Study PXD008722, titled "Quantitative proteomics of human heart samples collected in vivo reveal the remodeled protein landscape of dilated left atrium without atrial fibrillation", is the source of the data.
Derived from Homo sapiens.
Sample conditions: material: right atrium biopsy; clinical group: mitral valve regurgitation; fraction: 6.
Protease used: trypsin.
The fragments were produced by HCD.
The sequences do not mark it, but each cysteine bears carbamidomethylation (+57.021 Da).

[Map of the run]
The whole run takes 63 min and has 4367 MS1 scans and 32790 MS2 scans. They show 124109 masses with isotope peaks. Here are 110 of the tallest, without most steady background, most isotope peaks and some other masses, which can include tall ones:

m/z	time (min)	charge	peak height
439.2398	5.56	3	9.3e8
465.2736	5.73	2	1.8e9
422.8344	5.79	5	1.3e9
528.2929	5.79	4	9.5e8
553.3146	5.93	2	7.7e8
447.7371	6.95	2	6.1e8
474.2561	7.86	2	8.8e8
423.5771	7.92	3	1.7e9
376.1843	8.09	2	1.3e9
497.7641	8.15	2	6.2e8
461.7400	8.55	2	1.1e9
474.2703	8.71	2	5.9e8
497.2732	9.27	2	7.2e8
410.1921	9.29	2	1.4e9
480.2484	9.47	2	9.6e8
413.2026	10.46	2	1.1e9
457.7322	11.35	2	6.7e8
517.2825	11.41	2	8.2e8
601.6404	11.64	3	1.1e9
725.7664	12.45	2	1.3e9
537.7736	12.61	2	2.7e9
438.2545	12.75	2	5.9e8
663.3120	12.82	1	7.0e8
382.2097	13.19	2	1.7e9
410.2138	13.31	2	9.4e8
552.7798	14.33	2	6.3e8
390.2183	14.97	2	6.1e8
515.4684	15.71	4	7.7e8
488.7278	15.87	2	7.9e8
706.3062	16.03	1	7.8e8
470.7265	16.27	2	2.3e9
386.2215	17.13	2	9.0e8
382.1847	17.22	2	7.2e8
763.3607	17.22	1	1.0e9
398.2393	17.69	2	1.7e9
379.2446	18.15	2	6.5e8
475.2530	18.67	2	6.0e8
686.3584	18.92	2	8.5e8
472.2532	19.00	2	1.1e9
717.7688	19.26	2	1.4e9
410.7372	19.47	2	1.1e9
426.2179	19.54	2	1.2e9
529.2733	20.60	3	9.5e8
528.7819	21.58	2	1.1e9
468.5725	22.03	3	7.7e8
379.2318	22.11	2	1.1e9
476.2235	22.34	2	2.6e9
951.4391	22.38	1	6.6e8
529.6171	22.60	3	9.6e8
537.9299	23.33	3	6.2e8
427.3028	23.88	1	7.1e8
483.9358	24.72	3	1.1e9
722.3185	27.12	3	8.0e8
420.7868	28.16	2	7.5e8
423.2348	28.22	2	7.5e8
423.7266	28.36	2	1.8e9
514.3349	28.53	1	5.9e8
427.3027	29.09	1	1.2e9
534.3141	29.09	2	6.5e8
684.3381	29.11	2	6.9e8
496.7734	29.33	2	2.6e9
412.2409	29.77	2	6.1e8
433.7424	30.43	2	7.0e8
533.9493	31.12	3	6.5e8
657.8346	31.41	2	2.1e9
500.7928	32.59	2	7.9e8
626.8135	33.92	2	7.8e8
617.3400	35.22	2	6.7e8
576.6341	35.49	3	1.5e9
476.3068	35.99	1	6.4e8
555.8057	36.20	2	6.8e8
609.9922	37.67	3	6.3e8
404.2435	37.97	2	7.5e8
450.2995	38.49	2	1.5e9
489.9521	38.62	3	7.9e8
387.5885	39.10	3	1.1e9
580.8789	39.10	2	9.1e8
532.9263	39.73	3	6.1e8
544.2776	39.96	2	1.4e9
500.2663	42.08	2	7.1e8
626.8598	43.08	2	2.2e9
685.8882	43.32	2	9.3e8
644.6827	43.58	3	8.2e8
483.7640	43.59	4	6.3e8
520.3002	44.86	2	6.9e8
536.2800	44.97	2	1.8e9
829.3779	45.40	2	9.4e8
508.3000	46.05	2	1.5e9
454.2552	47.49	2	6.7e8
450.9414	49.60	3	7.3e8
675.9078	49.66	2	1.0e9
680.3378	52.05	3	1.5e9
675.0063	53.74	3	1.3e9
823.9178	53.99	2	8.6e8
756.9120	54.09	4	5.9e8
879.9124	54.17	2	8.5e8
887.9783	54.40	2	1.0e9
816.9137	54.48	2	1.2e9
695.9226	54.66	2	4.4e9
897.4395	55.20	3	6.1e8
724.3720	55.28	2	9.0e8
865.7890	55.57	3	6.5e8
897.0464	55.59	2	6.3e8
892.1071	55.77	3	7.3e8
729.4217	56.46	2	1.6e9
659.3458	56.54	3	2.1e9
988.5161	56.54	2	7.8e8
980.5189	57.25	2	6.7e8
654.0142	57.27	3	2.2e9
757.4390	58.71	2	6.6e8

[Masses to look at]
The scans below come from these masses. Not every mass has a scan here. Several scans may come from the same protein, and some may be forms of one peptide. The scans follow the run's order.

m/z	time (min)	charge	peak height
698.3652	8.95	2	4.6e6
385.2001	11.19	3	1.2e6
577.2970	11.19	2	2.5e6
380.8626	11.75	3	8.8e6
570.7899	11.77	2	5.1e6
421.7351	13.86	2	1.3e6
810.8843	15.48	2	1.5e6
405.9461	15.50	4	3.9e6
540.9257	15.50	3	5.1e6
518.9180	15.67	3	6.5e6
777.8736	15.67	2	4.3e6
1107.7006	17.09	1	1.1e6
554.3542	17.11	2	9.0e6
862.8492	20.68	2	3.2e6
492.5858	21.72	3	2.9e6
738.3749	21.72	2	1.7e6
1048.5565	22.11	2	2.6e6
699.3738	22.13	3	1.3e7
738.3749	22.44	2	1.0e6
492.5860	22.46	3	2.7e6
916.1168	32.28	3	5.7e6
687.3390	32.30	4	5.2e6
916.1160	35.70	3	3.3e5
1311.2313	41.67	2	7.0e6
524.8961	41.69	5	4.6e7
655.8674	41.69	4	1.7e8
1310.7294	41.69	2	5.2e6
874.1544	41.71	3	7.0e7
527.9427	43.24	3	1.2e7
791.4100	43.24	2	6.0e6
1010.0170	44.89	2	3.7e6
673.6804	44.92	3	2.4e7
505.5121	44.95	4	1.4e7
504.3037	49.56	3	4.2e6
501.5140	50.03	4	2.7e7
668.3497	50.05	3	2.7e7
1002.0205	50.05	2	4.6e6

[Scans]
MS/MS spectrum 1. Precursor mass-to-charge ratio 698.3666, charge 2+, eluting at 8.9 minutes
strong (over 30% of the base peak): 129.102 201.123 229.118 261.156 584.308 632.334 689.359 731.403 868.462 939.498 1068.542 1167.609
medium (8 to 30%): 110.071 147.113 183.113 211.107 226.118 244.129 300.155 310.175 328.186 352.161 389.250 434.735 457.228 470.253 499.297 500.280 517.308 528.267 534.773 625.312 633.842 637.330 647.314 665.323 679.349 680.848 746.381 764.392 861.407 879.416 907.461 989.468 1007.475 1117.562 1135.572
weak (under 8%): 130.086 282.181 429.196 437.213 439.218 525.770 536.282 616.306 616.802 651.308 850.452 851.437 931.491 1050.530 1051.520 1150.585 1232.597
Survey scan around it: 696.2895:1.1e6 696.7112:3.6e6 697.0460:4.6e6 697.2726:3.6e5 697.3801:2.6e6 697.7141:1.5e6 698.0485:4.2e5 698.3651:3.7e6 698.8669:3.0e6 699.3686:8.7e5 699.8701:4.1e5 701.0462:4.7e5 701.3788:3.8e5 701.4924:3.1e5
Peak labels:
110.071 imm(H)
129.102 y1-H2O
130.086 y1-NH3
147.113 y1
201.123 a2
211.107 b2-H2O
229.118 b2
244.129 y2-NH3
261.156 y2
300.155 int VEA
310.175 b3-H2O
328.186 b3
352.161 int HVD
389.250 y3
434.735 y7^2+
437.213 int VEAH
439.218 b4-H2O
457.228 b4
470.253 y8^2+
499.297 y4-H2O
500.280 y4-NH3
517.308 y4
525.770 y9-H2O^2+
528.267 b5
534.773 y9^2+
584.308 y10^2+
616.306 b11-H2O^2+
616.802 b11-NH3^2+
625.312 b11^2+
632.334 y5
633.842 y11^2+
637.330 a6
647.314 b6-H2O
665.323 b6
689.359 precursor-H2O^2+
731.403 y6
746.381 b7-H2O
764.392 b7
850.452 y7-H2O
851.437 y7-NH3
861.407 b8-H2O
868.462 y7
879.416 b8
939.498 y8
989.468 b9-H2O
1007.475 b9
1050.530 y9-H2O
1051.520 y9-NH3
1068.542 y9
1117.562 b10-H2O
1135.572 b10
1150.585 y10-NH3
1167.609 y10
1232.597 b11-NH3
Proposed sequence: EVVEAHVDQKNK
Est. probability: 0.99
Source protein: Glutamine amidotransferase-like class 1 domain-containing protein 3, mitochondrial (GATD3, P0DPI2)

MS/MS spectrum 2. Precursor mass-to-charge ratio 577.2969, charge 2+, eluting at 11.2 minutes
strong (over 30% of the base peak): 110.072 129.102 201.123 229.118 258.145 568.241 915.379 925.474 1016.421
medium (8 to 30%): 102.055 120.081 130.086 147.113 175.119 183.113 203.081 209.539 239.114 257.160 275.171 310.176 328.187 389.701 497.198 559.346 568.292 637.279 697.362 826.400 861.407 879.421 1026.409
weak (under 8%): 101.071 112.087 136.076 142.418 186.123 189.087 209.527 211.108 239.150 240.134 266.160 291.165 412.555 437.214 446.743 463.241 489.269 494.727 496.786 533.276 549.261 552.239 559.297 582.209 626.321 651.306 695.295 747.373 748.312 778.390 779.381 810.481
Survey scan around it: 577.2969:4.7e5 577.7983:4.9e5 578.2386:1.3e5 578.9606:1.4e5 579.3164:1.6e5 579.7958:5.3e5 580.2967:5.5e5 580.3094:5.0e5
Relative to scan 1, this peptide measures about 242.14 Da lighter. The peaks in common include scan 1's b2, b3, b8 and y1. Moved by the same mass: that scan's y4 to 275.171 (y2 here), y6 to 489.269 (y4 here), y7 to 626.321 (y5 here), y8 to 697.362 (y6 here), y9 to 826.400 (y7 here).
Peak labels:
101.071 imm(Q)
102.055 a1
110.072 imm(H)
129.102 y1-H2O
130.086 y1-NH3
147.113 y1
201.123 a2
211.108 b2-H2O
229.118 b2
257.160 y2-H2O
258.145 y2-NH3
275.171 y2
310.176 b3-H2O
328.187 b3
437.214 int VEAH
463.241 y8^2+
489.269 y4
568.292 precursor-H2O^2+
626.321 y5
697.362 y6
826.400 y7
861.407 b8-H2O
879.421 b8
925.474 y8
Proposed sequence: EVVEAHVDQK
Est. probability: 0.99
Source protein: Glutamine amidotransferase-like class 1 domain-containing protein 3, mitochondrial (GATD3, P0DPI2)

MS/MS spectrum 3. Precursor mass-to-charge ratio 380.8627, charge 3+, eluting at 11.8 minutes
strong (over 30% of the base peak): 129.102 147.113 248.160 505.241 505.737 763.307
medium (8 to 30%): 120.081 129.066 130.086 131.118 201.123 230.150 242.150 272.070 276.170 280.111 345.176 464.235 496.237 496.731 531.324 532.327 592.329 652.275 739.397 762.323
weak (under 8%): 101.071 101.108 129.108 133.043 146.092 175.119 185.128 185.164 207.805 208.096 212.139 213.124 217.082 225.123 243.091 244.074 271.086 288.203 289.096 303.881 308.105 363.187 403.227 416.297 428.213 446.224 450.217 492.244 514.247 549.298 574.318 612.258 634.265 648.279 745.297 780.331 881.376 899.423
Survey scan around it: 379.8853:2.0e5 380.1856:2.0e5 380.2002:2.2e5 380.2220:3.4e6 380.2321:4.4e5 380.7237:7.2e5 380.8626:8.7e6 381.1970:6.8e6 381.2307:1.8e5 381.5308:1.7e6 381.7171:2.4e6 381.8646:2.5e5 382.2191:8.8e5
Peak labels:
101.071 imm(Q)
101.108 imm(K)
120.081 imm(F)
129.102 y1-H2O
130.086 y1-NH3
133.043 imm(C(cam))
147.113 y1
217.082 int TD
225.123 b2-NH3
230.150 y2-H2O
242.150 b2
248.160 y2
276.170 int FK
280.111 int CF-CO
289.096 int QC
308.105 int CF
345.176 y3-H2O
363.187 y3
446.224 y4-H2O
450.217 y7^2+
464.235 y4
492.244 int FKTD
505.241 y8-H2O^2+
505.737 y8-NH3^2+
514.247 y8^2+
574.318 y5-H2O
592.329 y5
739.397 y6
899.423 y7
Proposed sequence: IQCFKTDTK
Est. probability: 0.99
Source protein: Peptidyl-glycine alpha-amidating monooxygenase (PAM, P19021)

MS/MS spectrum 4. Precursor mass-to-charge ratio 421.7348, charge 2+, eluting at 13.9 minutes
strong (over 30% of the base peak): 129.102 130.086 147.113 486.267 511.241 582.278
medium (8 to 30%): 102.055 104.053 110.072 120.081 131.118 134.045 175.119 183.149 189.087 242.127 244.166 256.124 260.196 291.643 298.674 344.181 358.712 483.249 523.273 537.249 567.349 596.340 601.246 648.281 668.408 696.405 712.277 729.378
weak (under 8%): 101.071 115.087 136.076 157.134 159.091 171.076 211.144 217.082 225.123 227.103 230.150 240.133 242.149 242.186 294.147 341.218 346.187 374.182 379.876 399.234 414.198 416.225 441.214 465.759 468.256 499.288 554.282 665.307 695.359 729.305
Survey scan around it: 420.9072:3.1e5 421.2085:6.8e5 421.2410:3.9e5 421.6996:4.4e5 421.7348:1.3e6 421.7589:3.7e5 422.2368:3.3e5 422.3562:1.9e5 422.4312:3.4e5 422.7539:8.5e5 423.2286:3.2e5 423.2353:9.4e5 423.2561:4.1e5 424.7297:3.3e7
Peak labels:
101.071 imm(Q)
102.055 imm(E)
134.045 y1
242.186 b2
298.674 b5^2+
344.181 y3
499.288 b4
596.340 b5
729.378 y6
Proposed sequence: IKQEPLD
Est. probability: 0.45
Next best: LKQEPLD (0.45)
The I/L forms fit the peaks equally well.
Source protein: BTB/POZ domain-containing protein KCTD15 (KCTD15, Q96SI1) (or a close relative)

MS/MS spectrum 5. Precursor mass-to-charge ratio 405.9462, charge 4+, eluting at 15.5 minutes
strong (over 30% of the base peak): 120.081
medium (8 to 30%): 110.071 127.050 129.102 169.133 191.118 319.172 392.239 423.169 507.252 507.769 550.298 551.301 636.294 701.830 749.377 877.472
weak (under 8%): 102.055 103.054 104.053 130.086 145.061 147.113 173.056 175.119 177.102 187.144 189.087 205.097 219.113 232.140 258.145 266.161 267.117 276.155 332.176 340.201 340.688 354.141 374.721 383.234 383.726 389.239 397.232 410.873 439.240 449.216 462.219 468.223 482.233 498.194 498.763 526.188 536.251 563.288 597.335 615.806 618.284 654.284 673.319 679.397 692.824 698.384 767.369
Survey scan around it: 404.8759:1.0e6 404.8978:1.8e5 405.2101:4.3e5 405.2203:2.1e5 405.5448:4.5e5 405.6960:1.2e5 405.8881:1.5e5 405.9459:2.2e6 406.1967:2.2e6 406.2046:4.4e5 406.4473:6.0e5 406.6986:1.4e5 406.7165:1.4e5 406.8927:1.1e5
Peak labels:
102.055 imm(E)
110.071 imm(H)
120.081 imm(F)
127.050 int SG-H2O
145.061 int SG
173.056 int GD
175.119 y1
177.102 int FG-CO
189.087 int TS
191.118 a2
205.097 int FG
219.113 b2
232.140 y2
266.161 int HK
319.172 y3
354.141 int SEH
410.873 y11^3+
439.240 y8^2+
449.216 y12^3+
468.223 y13^3+
482.233 int SEHK
498.763 y9-H2O^2+
507.252 y5
507.769 y9^2+
563.288 y10-H2O^2+
615.806 y11^2+
618.284 y6-H2O
636.294 y6
673.319 y12^2+
692.824 y13-H2O^2+
701.830 y13^2+
749.377 y7
877.472 y8
Proposed sequence: AFGDSEHKLETSSGR
Est. probability: 0.99
Source protein: Peptidyl-glycine alpha-amidating monooxygenase (PAM, P19021)

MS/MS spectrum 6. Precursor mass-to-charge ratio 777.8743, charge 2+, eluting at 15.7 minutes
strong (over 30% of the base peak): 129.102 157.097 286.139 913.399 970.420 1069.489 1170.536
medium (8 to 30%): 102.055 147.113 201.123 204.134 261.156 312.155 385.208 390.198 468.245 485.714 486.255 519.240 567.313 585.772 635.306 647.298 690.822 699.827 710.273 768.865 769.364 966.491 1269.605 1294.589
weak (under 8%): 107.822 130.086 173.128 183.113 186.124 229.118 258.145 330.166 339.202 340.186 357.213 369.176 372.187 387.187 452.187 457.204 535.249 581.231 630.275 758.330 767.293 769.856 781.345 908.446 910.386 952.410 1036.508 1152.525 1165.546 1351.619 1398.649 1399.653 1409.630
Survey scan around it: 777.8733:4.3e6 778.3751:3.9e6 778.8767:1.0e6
Peak labels:
102.055 imm(E)
129.102 a2
130.086 y1-NH3
147.113 y1
157.097 b2
173.128 int VT-CO
183.113 int VT-H2O
186.124 y2-H2O
201.123 int VT
204.134 y2
229.118 int VE
258.145 a3
261.156 y3
286.139 b3
312.155 int EVT-H2O
330.166 int EVT
357.213 a4
372.187 y4-H2O
385.208 b4
390.198 y4
452.187 int GHEQ
457.204 y8^2+
468.245 b5-H2O
485.714 y9^2+
486.255 b5
519.240 y5
535.249 y10^2+
567.313 b6-H2O
585.772 y11^2+
630.275 y6-NH3
635.306 y12^2+
647.298 y6
690.822 y13-H2O^2+
699.827 y13^2+
758.330 y7-H2O
768.865 precursor-H2O^2+
769.364 precursor-NH3^2+
908.446 b9
913.399 y8
952.410 y9-H2O
970.420 y9
1036.508 b10
1069.489 y10
1152.525 y11-H2O
1165.546 b11
1170.536 y11
1269.605 y12
1294.589 b12
1351.619 b13
1398.649 y13
1399.653 y13 isotope
Proposed sequence: GVEVTVGHEQEEGGK
Est. probability: 0.99
Source protein: Glutamine amidotransferase-like class 1 domain-containing protein 3, mitochondrial (GATD3, P0DPI2)

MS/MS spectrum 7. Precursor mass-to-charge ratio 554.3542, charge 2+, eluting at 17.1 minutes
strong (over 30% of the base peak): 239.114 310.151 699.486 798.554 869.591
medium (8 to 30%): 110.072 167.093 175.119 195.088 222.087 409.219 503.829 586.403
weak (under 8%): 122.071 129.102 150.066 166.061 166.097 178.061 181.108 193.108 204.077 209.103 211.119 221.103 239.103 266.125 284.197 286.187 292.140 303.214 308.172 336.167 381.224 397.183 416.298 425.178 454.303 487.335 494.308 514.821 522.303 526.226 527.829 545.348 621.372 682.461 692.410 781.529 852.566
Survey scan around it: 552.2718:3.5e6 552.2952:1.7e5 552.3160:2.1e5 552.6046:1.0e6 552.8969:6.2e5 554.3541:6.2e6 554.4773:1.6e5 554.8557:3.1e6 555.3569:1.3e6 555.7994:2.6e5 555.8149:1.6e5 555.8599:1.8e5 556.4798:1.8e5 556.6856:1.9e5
Peak labels:
110.072 imm(H)
175.119 y1
181.108 int HA-CO
209.103 int HA
211.119 a2
221.103 b2-H2O
239.114 b2
284.197 int AVL
286.187 y2-NH3
292.140 b3-H2O
303.214 y2
308.172 int HAV
310.151 b3
381.224 a4
409.219 b4
416.298 y3
487.335 y4
494.308 a5
503.829 y9^2+
522.303 b5
545.348 precursor-H2O^2+
586.403 y5
621.372 b6
682.461 y6-NH3
692.410 b7
699.486 y6
781.529 y7-NH3
798.554 y7
852.566 y8-NH3
869.591 y8
Proposed sequence: THAVLVALKR
Est. probability: 0.99
Source protein: Proteasome subunit alpha type-1 (PSMA1, P25786)

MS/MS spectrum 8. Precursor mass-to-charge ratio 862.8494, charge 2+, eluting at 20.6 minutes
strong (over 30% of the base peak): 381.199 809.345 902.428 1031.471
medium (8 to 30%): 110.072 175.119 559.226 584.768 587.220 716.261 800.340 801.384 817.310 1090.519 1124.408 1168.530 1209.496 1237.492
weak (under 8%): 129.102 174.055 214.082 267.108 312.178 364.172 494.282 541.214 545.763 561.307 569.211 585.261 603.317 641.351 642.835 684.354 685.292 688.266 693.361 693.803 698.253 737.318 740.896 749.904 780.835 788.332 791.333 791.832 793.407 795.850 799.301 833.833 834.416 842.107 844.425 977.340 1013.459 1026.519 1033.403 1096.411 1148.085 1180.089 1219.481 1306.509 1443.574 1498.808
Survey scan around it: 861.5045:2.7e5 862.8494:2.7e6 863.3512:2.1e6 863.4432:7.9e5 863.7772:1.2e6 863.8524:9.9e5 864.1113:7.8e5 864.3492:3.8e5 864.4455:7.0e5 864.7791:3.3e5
Peak labels: none
Proposed sequence: not identified

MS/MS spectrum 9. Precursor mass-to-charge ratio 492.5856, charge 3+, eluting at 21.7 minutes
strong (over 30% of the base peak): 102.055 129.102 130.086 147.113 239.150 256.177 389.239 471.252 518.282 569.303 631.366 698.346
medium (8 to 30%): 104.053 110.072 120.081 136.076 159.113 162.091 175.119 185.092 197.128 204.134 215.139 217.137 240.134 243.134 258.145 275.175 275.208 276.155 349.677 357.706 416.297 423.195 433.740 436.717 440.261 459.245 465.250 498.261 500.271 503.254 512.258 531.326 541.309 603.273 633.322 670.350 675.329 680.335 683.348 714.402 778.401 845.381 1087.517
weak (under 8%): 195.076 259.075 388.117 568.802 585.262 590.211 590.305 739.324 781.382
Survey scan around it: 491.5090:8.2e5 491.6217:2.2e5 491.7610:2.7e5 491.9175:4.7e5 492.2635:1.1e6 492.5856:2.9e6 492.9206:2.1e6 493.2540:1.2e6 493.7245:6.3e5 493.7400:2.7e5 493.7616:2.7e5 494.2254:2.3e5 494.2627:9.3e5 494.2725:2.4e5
Peak labels:
102.055 imm(E)
104.053 imm(M)
120.081 b2-NH3^2+
129.102 y1-H2O
130.086 y1-NH3
147.113 y1
185.092 int PS
215.139 int LE-CO
239.150 b2-NH3
243.134 int LE
256.177 b2
258.145 y2-H2O
276.155 y2
349.677 b6^2+
389.239 y3
423.195 b7^2+
440.261 b4
471.252 precursor-CH4SO^3+
500.271 y4-H2O
503.254 int M[Oxidation]LEL
518.282 y4
541.309 a5
569.303 b5
590.211 int PSEEM[Oxidation]
631.366 y5
670.350 a6
680.335 b6-H2O
698.346 b6
714.402 y6-CH4SO
778.401 y6
781.382 b7-CH4SO
845.381 b7
1087.517 b9
Proposed sequence: VRPSEEM[Oxidation]LELEK
Est. probability: 0.99
Source protein: PALM2-AKAP2 fusion protein (PALM2AKAP2, Q9Y2D5)

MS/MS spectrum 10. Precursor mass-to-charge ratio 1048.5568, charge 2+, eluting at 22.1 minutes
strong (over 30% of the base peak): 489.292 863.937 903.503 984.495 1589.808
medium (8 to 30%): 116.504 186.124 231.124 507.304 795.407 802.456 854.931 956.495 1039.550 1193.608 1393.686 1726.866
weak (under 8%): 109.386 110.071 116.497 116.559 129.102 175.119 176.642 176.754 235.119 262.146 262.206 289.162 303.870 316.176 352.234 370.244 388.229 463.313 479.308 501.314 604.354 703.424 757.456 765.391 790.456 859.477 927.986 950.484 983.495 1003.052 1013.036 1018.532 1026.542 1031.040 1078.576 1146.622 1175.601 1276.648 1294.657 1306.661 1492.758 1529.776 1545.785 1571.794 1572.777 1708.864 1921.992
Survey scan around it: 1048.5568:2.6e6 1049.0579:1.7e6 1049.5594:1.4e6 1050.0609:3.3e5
Peak labels:
110.071 imm(H)
175.119 y1
186.124 int GK
235.119 int HP
289.162 y2
352.234 b4-H2O
370.244 b4
388.229 y3
479.308 a5
489.292 b5-H2O
501.314 y4
507.304 b5
604.354 b6
703.424 b7
790.456 b8
795.407 y14^2+
802.456 y7
863.937 y15^2+
903.503 y8
927.986 y16^2+
950.484 b9
956.495 y17^2+
1013.036 y18^2+
1018.532 y9
1039.550 precursor-H2O^2+
1078.576 b10
1146.622 y10
1175.601 b11-H2O
1193.608 b11
1276.648 b12-H2O
1294.657 b12
1306.661 y11
1393.686 y12
1492.758 y13
1571.794 y14-H2O
1572.777 y14-NH3
1589.808 y14
1726.866 y15
1921.992 b18
Proposed sequence: ALGKHPVSCKDTPGFIVNR
Est. probability: 0.99
Source protein: Hydroxyacyl-coenzyme A dehydrogenase, mitochondrial (HADH, Q16836)

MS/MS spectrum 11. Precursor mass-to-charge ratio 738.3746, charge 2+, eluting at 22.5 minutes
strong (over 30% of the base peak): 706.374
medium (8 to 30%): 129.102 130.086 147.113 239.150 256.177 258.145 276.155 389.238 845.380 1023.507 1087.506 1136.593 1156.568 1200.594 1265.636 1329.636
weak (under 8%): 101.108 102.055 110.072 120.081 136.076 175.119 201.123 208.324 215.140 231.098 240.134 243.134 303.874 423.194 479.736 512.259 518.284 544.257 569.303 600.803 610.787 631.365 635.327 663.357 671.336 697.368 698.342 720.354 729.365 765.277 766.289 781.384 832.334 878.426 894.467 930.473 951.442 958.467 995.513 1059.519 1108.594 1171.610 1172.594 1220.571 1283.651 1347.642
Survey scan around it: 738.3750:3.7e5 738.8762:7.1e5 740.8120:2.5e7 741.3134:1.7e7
Same neutral mass as scan 9, at another charge. Shared peaks include that scan's b7, b7^2+, b9, y1, y2, y3, y4 and y5.
Peak labels:
101.108 imm(K)
102.055 imm(E)
129.102 y1-H2O
130.086 y1-NH3
147.113 y1
215.140 int LE-CO
239.150 b2-NH3
243.134 int LE
256.177 b2
258.145 y2-H2O
276.155 y2
389.238 y3
423.194 b7^2+
479.736 b8^2+
518.284 y4
544.257 b9^2+
569.303 b5
600.803 b10^2+
610.787 y10^2+
631.365 y5
698.342 b6
706.374 precursor-CH4SO^2+
729.365 precursor-H2O^2+
781.384 b7-CH4SO
845.380 b7
894.467 b8-CH4SO
930.473 a8
958.467 b8
1023.507 b9-CH4SO
1059.519 a9
1087.506 b9
1136.593 b10-CH4SO
1156.568 y10-CH4SO
1172.594 a10
1200.594 b10
1220.571 y10
1265.636 b11-CH4SO
1329.636 b11
Proposed sequence: VRPSEEM[Oxidation]LELEK
Est. probability: 0.99
Source protein: PALM2-AKAP2 fusion protein (PALM2AKAP2, Q9Y2D5)

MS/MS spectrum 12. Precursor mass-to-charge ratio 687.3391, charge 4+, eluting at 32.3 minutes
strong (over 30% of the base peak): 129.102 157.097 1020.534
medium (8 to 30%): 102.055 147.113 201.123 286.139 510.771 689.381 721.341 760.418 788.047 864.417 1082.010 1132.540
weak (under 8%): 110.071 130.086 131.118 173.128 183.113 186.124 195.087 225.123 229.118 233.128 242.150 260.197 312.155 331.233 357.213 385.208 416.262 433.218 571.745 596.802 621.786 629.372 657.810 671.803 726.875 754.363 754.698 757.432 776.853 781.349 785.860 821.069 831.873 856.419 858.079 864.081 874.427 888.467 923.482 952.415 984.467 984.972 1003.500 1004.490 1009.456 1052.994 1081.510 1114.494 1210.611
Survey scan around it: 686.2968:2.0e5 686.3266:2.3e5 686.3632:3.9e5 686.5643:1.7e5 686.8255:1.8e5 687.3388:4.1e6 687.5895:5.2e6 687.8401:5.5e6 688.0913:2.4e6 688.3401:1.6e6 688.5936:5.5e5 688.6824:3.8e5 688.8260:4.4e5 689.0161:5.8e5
Against scan 6, this peptide measures about 1191.59 Da heavier. The peaks in common include scan 6's b2, b3, b4 and y1. Moved by the same mass, divided by the ion's charge: scan 6's y8^2+ to 1052.994 (y19^2+ here), y9^2+ to 1081.510 (y20^2+ here).
Peak labels:
102.055 imm(E)
110.071 imm(H)
129.102 a2
130.086 y1-NH3
147.113 y1
157.097 b2
173.128 int VT-CO
183.113 int VT-H2O
186.124 int GK
195.087 int GH
201.123 int VT
229.118 int VE
260.197 y2
286.139 b3
331.233 y3
357.213 a4
385.208 b4
433.218 int GGKW[Trp->Kynurenin]
510.771 y10^2+
596.802 y11-H2O^2+
689.381 y7
721.341 y20^3+
726.875 y14^2+
754.363 y21^3+
754.698 y21^3+ isotope
760.418 y8
788.047 y22^3+
821.069 y23^3+
864.081 y24^3+
864.417 y24^3+ isotope
923.482 y9
984.467 y18^2+
984.972 y18^2+ isotope
1003.500 y10-NH3
1020.534 y10
1052.994 y19^2+
1081.510 y20^2+
1082.010 y20^2+ isotope
1210.611 y11
Proposed sequence: GVEVTVGHEQEEGGKW[Trp->Kynurenin]PYAGTAEAIK
Est. probability: 0.90
Source protein: Glutamine amidotransferase-like class 1 domain-containing protein 3, mitochondrial (GATD3, P0DPI2)

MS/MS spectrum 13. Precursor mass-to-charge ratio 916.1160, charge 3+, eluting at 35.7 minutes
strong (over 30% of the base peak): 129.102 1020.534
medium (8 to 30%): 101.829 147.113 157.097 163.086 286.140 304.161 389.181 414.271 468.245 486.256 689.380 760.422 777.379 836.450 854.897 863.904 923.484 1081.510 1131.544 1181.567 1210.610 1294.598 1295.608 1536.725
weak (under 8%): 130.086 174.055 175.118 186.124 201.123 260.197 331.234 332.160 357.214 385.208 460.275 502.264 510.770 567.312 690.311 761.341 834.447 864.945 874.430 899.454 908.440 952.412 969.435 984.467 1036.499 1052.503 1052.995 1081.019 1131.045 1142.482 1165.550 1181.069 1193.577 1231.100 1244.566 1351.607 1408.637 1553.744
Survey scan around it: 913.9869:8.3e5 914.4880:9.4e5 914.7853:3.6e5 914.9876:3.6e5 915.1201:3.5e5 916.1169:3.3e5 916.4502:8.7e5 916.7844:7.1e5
The same neutral mass as scan 12, at another charge, but 3 min later. The peaks in common include that scan's y8, y9, y10, y10^2+, y11, y18^2+, y19^2+ and y20^2+.
Peak labels:
129.102 a2
130.086 y1-NH3
147.113 y1
157.097 b2
186.124 int GK
201.123 int VT
260.197 y2
286.140 b3
331.234 y3
332.160 int PYA
357.214 a4
385.208 b4
389.181 int PYAG
460.275 y4
468.245 b5-H2O
486.256 b5
502.264 y10-NH3^2+
510.770 y10^2+
567.312 b6-H2O
689.380 y7
760.422 y8
854.897 b16-H2O^2+
863.904 b16^2+
908.440 b9
923.484 y9
984.467 y18^2+
1020.534 y10
1036.499 b10
1052.995 y19^2+
1081.510 y20^2+
1131.045 y21^2+
1131.544 y21^2+ isotope
1165.550 b11
1181.567 y22^2+
1193.577 y11-NH3
1210.610 y11
1231.100 y23^2+
1294.598 b12
1295.608 y24^2+
1351.607 b13
1408.637 b14
1536.725 b15
Proposed sequence: GVEVTVGHEQEEGGKW[Trp->Kynurenin]PYAGTAEAIK
Est. probability: 0.90
Source protein: Glutamine amidotransferase-like class 1 domain-containing protein 3, mitochondrial (GATD3, P0DPI2)

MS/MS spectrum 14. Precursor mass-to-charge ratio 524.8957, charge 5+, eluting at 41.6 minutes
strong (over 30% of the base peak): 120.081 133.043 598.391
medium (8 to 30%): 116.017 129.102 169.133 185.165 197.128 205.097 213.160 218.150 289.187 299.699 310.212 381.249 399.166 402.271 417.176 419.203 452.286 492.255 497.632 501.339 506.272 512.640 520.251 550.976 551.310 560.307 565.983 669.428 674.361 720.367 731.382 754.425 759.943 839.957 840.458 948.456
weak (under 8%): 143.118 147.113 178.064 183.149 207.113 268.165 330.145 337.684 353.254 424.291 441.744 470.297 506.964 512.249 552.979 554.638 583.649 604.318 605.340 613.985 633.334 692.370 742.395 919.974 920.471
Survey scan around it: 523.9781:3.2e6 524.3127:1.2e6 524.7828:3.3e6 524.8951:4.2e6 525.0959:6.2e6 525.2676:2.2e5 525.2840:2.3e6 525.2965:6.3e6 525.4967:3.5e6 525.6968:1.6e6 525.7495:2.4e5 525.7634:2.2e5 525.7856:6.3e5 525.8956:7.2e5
Peak labels:
120.081 imm(F)
129.102 y1-H2O
133.043 imm(C(cam))
147.113 y1
169.133 int PV-CO
185.165 a2
197.128 int PV
213.160 b2
218.150 y2
268.165 int PIG
289.187 y3
299.699 y6^2+
310.212 int PVL
381.249 int PIGL
402.271 y4
441.744 b7^2+
452.286 b4-H2O
470.297 b4
501.339 y5
506.964 b14^3+
560.307 b15^3+
598.391 y6
669.428 y7
754.425 b6
759.943 b14^2+
839.957 b15^2+
840.458 b15^2+ isotope
919.974 b16^2+
920.471 b16^2+ isotope
Proposed sequence: VLKEFHQAGKPIGLCCIAPVLAAK
Est. probability: 0.99
Source protein: Glutamine amidotransferase-like class 1 domain-containing protein 3, mitochondrial (GATD3, P0DPI2)

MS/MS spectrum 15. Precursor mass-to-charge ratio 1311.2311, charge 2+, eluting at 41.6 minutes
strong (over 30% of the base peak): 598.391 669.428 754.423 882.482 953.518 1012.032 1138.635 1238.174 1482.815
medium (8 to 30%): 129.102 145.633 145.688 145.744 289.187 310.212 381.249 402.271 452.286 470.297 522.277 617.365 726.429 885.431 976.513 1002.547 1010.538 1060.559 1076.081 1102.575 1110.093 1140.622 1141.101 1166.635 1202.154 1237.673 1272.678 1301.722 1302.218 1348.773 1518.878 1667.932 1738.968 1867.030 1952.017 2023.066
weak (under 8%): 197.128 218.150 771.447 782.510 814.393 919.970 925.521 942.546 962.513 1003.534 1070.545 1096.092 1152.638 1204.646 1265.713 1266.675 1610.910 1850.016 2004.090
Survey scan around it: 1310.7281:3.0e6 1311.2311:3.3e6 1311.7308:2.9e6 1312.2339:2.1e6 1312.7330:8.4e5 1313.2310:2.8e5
Peak labels:
129.102 y1-H2O
197.128 int PV
218.150 y2
289.187 y3
310.212 int PVL
381.249 int PIGL
402.271 y4
452.286 b4-H2O
470.297 b4
598.391 y6
617.365 b5
669.428 y7
726.429 a6
754.423 b6
782.510 y8
882.482 b7
919.970 b16^2+
925.521 y9-NH3
942.546 y9
953.518 b8
976.513 b17^2+
1002.547 y19^2+
1010.538 b9
1012.032 b18^2+
1060.559 b19^2+
1076.081 y20^2+
1102.575 y10
1110.093 b20^2+
1138.635 b10
1166.635 b21^2+
1202.154 b22^2+
1204.646 y22^2+
1237.673 b23^2+
1238.174 b23^2+ isotope
1272.678 y12
1301.722 precursor-H2O^2+
1302.218 precursor-NH3^2+
1348.773 b12
1482.815 y14
1518.878 b14
1610.910 y15
1667.932 y16
1738.968 y17
1850.016 y18-NH3
1867.030 y18
1952.017 b17
2004.090 y19
2023.066 b18
Proposed sequence: VLKEFHQAGKPIGLCCIAPVLAAK isolated at M+1
Est. probability: 0.99
Source protein: Glutamine amidotransferase-like class 1 domain-containing protein 3, mitochondrial (GATD3, P0DPI2)

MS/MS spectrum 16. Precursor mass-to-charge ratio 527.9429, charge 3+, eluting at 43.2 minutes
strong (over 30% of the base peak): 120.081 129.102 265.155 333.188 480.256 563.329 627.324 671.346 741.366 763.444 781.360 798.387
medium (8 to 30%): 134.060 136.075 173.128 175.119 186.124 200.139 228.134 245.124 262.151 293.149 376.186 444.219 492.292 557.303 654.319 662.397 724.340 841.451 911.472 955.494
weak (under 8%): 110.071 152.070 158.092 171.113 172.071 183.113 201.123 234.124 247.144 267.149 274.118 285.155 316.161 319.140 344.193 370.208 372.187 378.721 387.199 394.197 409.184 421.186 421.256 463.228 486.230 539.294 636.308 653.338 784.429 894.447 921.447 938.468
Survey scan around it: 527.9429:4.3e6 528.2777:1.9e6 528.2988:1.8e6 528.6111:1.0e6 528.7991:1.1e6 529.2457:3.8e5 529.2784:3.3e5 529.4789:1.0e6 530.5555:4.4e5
Peak labels:
120.081 imm(F)
158.092 y1-NH3
171.113 int GL
172.071 int GN
175.119 y1
186.124 b2
200.139 int LN-CO
228.134 int LN
245.124 y2-NH3
262.151 y2
285.155 int GLN
316.161 y3-NH3
319.140 int GNF
333.188 y3
387.199 b5
409.184 int NFF
444.219 b6
463.228 y4-NH3
480.256 y4
539.294 b7-H2O
557.303 b7
627.324 y5
653.338 b8-H2O
654.319 b8-NH3
671.346 b8
724.340 y6-NH3
741.366 y6
781.360 y7-NH3
784.429 b9
798.387 y7
841.451 b10
894.447 y8-NH3
911.472 y8
938.468 b11-NH3
955.494 b11
Proposed sequence: GKGSGGLNLGNFFASR
Est. probability: 0.99
Source protein: Peptidyl-glycine alpha-amidating monooxygenase (PAM, P19021)

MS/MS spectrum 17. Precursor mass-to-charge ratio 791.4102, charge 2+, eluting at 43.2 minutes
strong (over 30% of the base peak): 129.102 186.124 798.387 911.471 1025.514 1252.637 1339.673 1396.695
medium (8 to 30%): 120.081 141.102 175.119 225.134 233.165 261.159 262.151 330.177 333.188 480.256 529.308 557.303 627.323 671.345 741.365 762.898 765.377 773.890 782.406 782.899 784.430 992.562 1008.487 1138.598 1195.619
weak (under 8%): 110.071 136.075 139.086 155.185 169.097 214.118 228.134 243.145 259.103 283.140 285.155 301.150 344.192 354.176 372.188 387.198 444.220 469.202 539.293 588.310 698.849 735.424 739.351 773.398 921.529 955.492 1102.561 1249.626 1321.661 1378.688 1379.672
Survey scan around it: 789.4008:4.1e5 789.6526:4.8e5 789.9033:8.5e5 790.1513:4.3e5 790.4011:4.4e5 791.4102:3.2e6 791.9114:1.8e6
The same neutral mass as scan 16, at another charge and at about the same time. The peaks in common include that scan's y1, y2, y3, y4, y5, y6, y7 and y8.
Peak labels:
120.081 imm(F)
169.097 b2-NH3
175.119 y1
186.124 b2
225.134 b3-H2O
228.134 int LN
243.145 b3
259.103 int GSGG
262.151 y2
285.155 int GLN
330.177 b4
333.188 y3
387.198 b5
444.220 b6
480.256 y4
529.308 a7
539.293 b7-H2O
557.303 b7
627.323 y5
671.345 b8
698.849 y14^2+
741.365 y6
762.898 y15^2+
782.406 precursor-H2O^2+
782.899 precursor-NH3^2+
784.430 b9
798.387 y7
911.471 y8
955.492 b11
1008.487 y9-NH3
1025.514 y9
1102.561 b12
1138.598 y10
1195.619 y11
1249.626 b13
1252.637 y12
1321.661 y13-H2O
1339.673 y13
1378.688 y14-H2O
1379.672 y14-NH3
1396.695 y14
Proposed sequence: GKGSGGLNLGNFFASR
Est. probability: 0.99
Source protein: Peptidyl-glycine alpha-amidating monooxygenase (PAM, P19021)

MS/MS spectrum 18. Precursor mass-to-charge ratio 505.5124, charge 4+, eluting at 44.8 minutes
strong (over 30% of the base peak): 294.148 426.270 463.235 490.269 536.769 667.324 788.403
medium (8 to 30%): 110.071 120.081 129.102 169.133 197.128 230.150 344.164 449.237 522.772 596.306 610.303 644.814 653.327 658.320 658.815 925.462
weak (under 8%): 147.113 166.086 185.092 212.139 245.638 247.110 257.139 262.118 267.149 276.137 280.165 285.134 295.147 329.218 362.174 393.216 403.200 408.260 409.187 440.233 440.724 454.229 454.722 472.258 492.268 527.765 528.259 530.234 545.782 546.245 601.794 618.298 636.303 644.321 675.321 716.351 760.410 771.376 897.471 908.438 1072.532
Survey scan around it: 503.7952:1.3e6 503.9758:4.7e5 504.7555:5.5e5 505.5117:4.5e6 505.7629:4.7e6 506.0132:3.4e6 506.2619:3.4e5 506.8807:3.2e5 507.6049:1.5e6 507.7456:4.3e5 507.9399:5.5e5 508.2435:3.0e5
Peak labels:
110.071 imm(H)
120.081 imm(F)
129.102 y1-H2O
147.113 y1
169.133 int PV-CO
197.128 int PV
230.150 y2-CH4SO
245.638 y4^2+
247.110 int VM[Oxidation]
257.139 int HF-CO
262.118 int FN
276.137 y2-H2O
285.134 int HF
294.148 y2
329.218 y3-CH4SO
344.164 int PVM[Oxidation]
393.216 y3
409.187 int FFN
426.270 y4-CH4SO
454.229 b8-H2O^2+
454.722 b8-NH3^2+
463.235 b8^2+
472.258 y4-H2O
490.269 y4
527.765 b9-H2O^2+
528.259 b9-NH3^2+
530.234 b4-NH3
536.769 b9^2+
546.245 int HFFN
601.794 b10-NH3^2+
610.303 b10^2+
618.298 b5
658.320 b11-H2O^2+
658.815 b11-NH3^2+
667.324 b11^2+
675.321 b6
760.410 a7
771.376 b7-NH3
788.403 b7
897.471 a8
908.438 b8-NH3
925.462 b8
1072.532 b9
Proposed sequence: QDRFAGLHFFNPVPVM[Oxidation]K
Est. probability: 0.99
Source protein: Hydroxyacyl-coenzyme A dehydrogenase, mitochondrial (HADH, Q16836)

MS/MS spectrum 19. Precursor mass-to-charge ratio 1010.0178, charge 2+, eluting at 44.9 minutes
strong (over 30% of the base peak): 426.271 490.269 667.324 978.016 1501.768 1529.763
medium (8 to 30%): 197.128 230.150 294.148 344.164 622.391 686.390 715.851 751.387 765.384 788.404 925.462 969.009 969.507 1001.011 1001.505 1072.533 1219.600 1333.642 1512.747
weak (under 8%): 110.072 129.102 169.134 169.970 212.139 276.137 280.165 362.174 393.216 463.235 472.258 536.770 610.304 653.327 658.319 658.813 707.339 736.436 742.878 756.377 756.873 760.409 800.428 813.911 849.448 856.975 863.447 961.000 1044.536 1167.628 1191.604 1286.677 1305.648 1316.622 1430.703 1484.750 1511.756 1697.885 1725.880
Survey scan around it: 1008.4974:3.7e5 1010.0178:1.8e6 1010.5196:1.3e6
The same neutral mass as scan 18, at another charge and at about the same time. The peaks in common include scan 18's b8^2+, b9, b9^2+, b10^2+, b11^2+, y2, y3 and y4.
Peak labels:
110.072 imm(H)
129.102 y1-H2O
169.134 int PV-CO
197.128 int PV
230.150 y2-CH4SO
276.137 y2-H2O
294.148 y2
344.164 int PVM[Oxidation]
393.216 y3
426.271 y4-CH4SO
463.235 b8^2+
472.258 y4-H2O
490.269 y4
536.770 b9^2+
610.304 b10^2+
622.391 y6-CH4SO
658.319 b11-H2O^2+
658.813 b11-NH3^2+
667.324 b11^2+
686.390 y6
707.339 b12-NH3^2+
715.851 b12^2+
736.436 y7-CH4SO
756.377 b13-H2O^2+
756.873 b13-NH3^2+
760.409 a7
765.384 b13^2+
788.404 b7
800.428 y7
813.911 b14^2+
863.447 b15^2+
925.462 b8
978.016 precursor-CH4SO^2+
1001.011 precursor-H2O^2+
1001.505 precursor-NH3^2+
1044.536 a9
1072.533 b9
1167.628 y10-CH4SO
1191.604 a10
1219.600 b10
1305.648 a11
1316.622 b11-NH3
1333.642 b11
1430.703 b12
1501.768 a13
1511.756 b13-H2O
1512.747 b13-NH3
1529.763 b13
1697.885 a15
1725.880 b15
Proposed sequence: QDRFAGLHFFNPVPVM[Oxidation]K
Est. probability: 0.99
Source protein: Hydroxyacyl-coenzyme A dehydrogenase, mitochondrial (HADH, Q16836)

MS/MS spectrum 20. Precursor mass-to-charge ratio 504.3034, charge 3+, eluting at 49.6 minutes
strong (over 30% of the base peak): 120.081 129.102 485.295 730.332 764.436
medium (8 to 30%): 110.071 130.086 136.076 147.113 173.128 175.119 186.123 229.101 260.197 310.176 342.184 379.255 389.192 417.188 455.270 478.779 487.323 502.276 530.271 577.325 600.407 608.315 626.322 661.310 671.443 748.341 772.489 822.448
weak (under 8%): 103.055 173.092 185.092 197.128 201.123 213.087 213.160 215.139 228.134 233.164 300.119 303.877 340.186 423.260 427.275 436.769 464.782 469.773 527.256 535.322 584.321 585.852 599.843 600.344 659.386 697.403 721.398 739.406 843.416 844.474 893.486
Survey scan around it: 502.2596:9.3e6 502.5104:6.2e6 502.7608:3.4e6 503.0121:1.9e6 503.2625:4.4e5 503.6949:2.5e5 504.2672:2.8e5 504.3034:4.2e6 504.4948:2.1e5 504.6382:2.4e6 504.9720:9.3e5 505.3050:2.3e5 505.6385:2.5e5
Peak labels: none
Proposed sequence: no confident match

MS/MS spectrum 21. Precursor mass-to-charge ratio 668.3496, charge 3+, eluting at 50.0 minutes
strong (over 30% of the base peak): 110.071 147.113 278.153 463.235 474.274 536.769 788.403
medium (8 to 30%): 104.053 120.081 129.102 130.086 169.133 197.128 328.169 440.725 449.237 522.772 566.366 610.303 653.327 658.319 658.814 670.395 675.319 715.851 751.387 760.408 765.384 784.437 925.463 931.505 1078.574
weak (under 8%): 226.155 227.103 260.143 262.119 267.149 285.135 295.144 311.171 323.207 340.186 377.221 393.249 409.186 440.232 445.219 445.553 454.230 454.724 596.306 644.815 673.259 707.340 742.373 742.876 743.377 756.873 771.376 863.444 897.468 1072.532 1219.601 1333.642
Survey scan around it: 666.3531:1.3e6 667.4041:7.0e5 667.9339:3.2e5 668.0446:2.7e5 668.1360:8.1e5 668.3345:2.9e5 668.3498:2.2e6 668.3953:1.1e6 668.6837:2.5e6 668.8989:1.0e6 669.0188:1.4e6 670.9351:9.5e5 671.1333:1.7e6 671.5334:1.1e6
Compared with scan 18, this peptide measures about 15.99 Da lighter. Recurring here: that scan's b6, b7, b8, b8^2+, b9, b9^2+, b10^2+ and y1. Shifted by that mass: scan 18's y2 to 278.153, y3 to 377.221, y4 to 474.274.
Peak labels:
104.053 imm(M)
110.071 imm(H)
120.081 imm(F)
129.102 y1-H2O
130.086 y1-NH3
147.113 y1
169.133 int PV-CO
197.128 int PV
260.143 y2-H2O
262.119 int FN
267.149 int FF-CO
278.153 y2
285.135 int HF
295.144 int FF
311.171 int NPV
328.169 int PVM
377.221 y3
393.249 int PVPV
409.186 int FFN
454.230 b8-H2O^2+
454.724 b8-NH3^2+
463.235 b8^2+
474.274 y4
536.769 b9^2+
610.303 b10^2+
658.319 b11-H2O^2+
658.814 b11-NH3^2+
670.395 y6
675.319 b6
707.340 b12-NH3^2+
715.851 b12^2+
756.873 b13-NH3^2+
760.408 a7
765.384 b13^2+
771.376 b7-NH3
784.437 y7
788.403 b7
863.444 b15^2+
897.468 a8
925.463 b8
931.505 y8
1072.532 b9
1078.574 y9
1219.601 b10
1333.642 b11
Proposed sequence: QDRFAGLHFFNPVPVMK
Est. probability: 0.99
Source protein: Hydroxyacyl-coenzyme A dehydrogenase, mitochondrial (HADH, Q16836)

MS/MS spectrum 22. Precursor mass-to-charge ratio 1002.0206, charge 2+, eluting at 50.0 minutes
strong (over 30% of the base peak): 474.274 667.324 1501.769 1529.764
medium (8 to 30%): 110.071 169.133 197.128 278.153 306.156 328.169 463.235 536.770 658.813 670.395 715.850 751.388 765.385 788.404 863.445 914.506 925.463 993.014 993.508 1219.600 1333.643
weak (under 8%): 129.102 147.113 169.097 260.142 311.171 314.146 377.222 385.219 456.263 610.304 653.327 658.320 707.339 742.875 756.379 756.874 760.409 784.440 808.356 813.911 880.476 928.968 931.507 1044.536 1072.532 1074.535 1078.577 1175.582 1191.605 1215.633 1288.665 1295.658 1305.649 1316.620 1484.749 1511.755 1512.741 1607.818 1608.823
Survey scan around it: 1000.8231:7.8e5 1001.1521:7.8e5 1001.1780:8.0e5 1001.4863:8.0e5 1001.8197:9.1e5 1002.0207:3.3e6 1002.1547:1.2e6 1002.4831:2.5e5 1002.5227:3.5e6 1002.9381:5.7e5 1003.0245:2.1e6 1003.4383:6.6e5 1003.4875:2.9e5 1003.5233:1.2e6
The same neutral mass as scan 21, at another charge and at about the same time. Recurring here: that scan's y1, y2, y3, y4, y6, y7, y8 and y9.
Peak labels:
110.071 imm(H)
129.102 y1-H2O
147.113 y1
169.133 int PV-CO
197.128 int PV
260.142 y2-H2O
278.153 y2
311.171 int NPV
328.169 int PVM
377.222 y3
456.263 y4-H2O
463.235 b8^2+
474.274 y4
536.770 b9^2+
610.304 b10^2+
658.320 b11-H2O^2+
658.813 b11-NH3^2+
667.324 b11^2+
670.395 y6
707.339 b12-NH3^2+
715.850 b12^2+
756.379 b13-H2O^2+
756.874 b13-NH3^2+
760.409 a7
765.385 b13^2+
784.440 y7
788.404 b7
813.911 b14^2+
863.445 b15^2+
880.476 y15^2+
925.463 b8
928.968 b16^2+
931.507 y8
993.014 precursor-H2O^2+
993.508 precursor-NH3^2+
1044.536 a9
1072.532 b9
1078.577 y9
1191.605 a10
1215.633 y10
1219.600 b10
1305.649 a11
1316.620 b11-NH3
1333.643 b11
1501.769 a13
1511.755 b13-H2O
1512.741 b13-NH3
1529.764 b13
Proposed sequence: QDRFAGLHFFNPVPVMK
Est. probability: 0.99
Source protein: Hydroxyacyl-coenzyme A dehydrogenase, mitochondrial (HADH, Q16836)

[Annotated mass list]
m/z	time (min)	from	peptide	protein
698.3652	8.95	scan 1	EVVEAHVDQKNK	GATD3
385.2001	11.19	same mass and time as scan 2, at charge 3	EVVEAHVDQK	GATD3
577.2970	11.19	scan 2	EVVEAHVDQK	GATD3
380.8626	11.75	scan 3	IQCFKTDTK	PAM
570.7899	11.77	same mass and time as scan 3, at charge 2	IQCFKTDTK	PAM
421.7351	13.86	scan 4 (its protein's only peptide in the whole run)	IKQEPLD (I or L uncertain)	KCTD15 (or a close relative) (rests on one peptide)
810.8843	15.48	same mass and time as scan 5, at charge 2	AFGDSEHKLETSSGR	PAM
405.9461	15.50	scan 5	AFGDSEHKLETSSGR	PAM
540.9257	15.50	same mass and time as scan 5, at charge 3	AFGDSEHKLETSSGR	PAM
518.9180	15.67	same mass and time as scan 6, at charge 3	GVEVTVGHEQEEGGK	GATD3
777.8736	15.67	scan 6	GVEVTVGHEQEEGGK	GATD3
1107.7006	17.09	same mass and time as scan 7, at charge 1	THAVLVALKR	PSMA1
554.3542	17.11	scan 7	THAVLVALKR	PSMA1
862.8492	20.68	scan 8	no label	-
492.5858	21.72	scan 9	VRPSEEM[Oxidation]LELEK	PALM2AKAP2
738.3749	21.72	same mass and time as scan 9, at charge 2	VRPSEEM[Oxidation]LELEK	PALM2AKAP2
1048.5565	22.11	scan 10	ALGKHPVSCKDTPGFIVNR	HADH
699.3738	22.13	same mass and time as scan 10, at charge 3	ALGKHPVSCKDTPGFIVNR	HADH
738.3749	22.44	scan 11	VRPSEEM[Oxidation]LELEK	PALM2AKAP2
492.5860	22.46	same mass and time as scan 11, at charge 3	VRPSEEM[Oxidation]LELEK	PALM2AKAP2
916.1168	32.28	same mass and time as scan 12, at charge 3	GVEVTVGHEQEEGGKW[Trp->Kynurenin]PYAGTAEAIK	GATD3
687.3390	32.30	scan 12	GVEVTVGHEQEEGGKW[Trp->Kynurenin]PYAGTAEAIK	GATD3
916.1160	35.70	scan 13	GVEVTVGHEQEEGGKW[Trp->Kynurenin]PYAGTAEAIK	GATD3
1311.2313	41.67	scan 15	VLKEFHQAGKPIGLCCIAPVLAAK isolated at M+1	GATD3
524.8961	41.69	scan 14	VLKEFHQAGKPIGLCCIAPVLAAK	GATD3
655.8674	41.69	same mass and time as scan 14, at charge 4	VLKEFHQAGKPIGLCCIAPVLAAK	GATD3
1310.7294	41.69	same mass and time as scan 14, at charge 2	VLKEFHQAGKPIGLCCIAPVLAAK	GATD3
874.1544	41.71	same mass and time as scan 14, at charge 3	VLKEFHQAGKPIGLCCIAPVLAAK	GATD3
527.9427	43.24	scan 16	GKGSGGLNLGNFFASR	PAM
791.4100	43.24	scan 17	GKGSGGLNLGNFFASR	PAM
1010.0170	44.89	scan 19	QDRFAGLHFFNPVPVM[Oxidation]K	HADH
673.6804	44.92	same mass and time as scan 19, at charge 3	QDRFAGLHFFNPVPVM[Oxidation]K	HADH
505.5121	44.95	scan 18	QDRFAGLHFFNPVPVM[Oxidation]K	HADH
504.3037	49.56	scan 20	no label	-
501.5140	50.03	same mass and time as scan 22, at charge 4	QDRFAGLHFFNPVPVMK	HADH
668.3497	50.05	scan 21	QDRFAGLHFFNPVPVMK	HADH
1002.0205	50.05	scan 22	QDRFAGLHFFNPVPVMK	HADH

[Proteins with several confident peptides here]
- Scans 1, 2, 6, 12, 13, 14 and 15: 5 peptides of Glutamine amidotransferase-like class 1 domain-containing protein 3, mitochondrial (GATD3, P0DPI2). These scans cover residues 162-185, 189-214 and 224-235 of its 268 residues.
- Scans 3, 5, 16 and 17: 3 peptides of Peptidyl-glycine alpha-amidating monooxygenase (PAM, P19021). These scans cover residues 708-716, 894-908 and 915-930 of its 973 residues.
- Scans 10, 18, 19, 21 and 22: 2 peptides of Hydroxyacyl-coenzyme A dehydrogenase, mitochondrial (HADH, Q16836). These scans cover residues 163-179 and 203-221 of its 314 residues.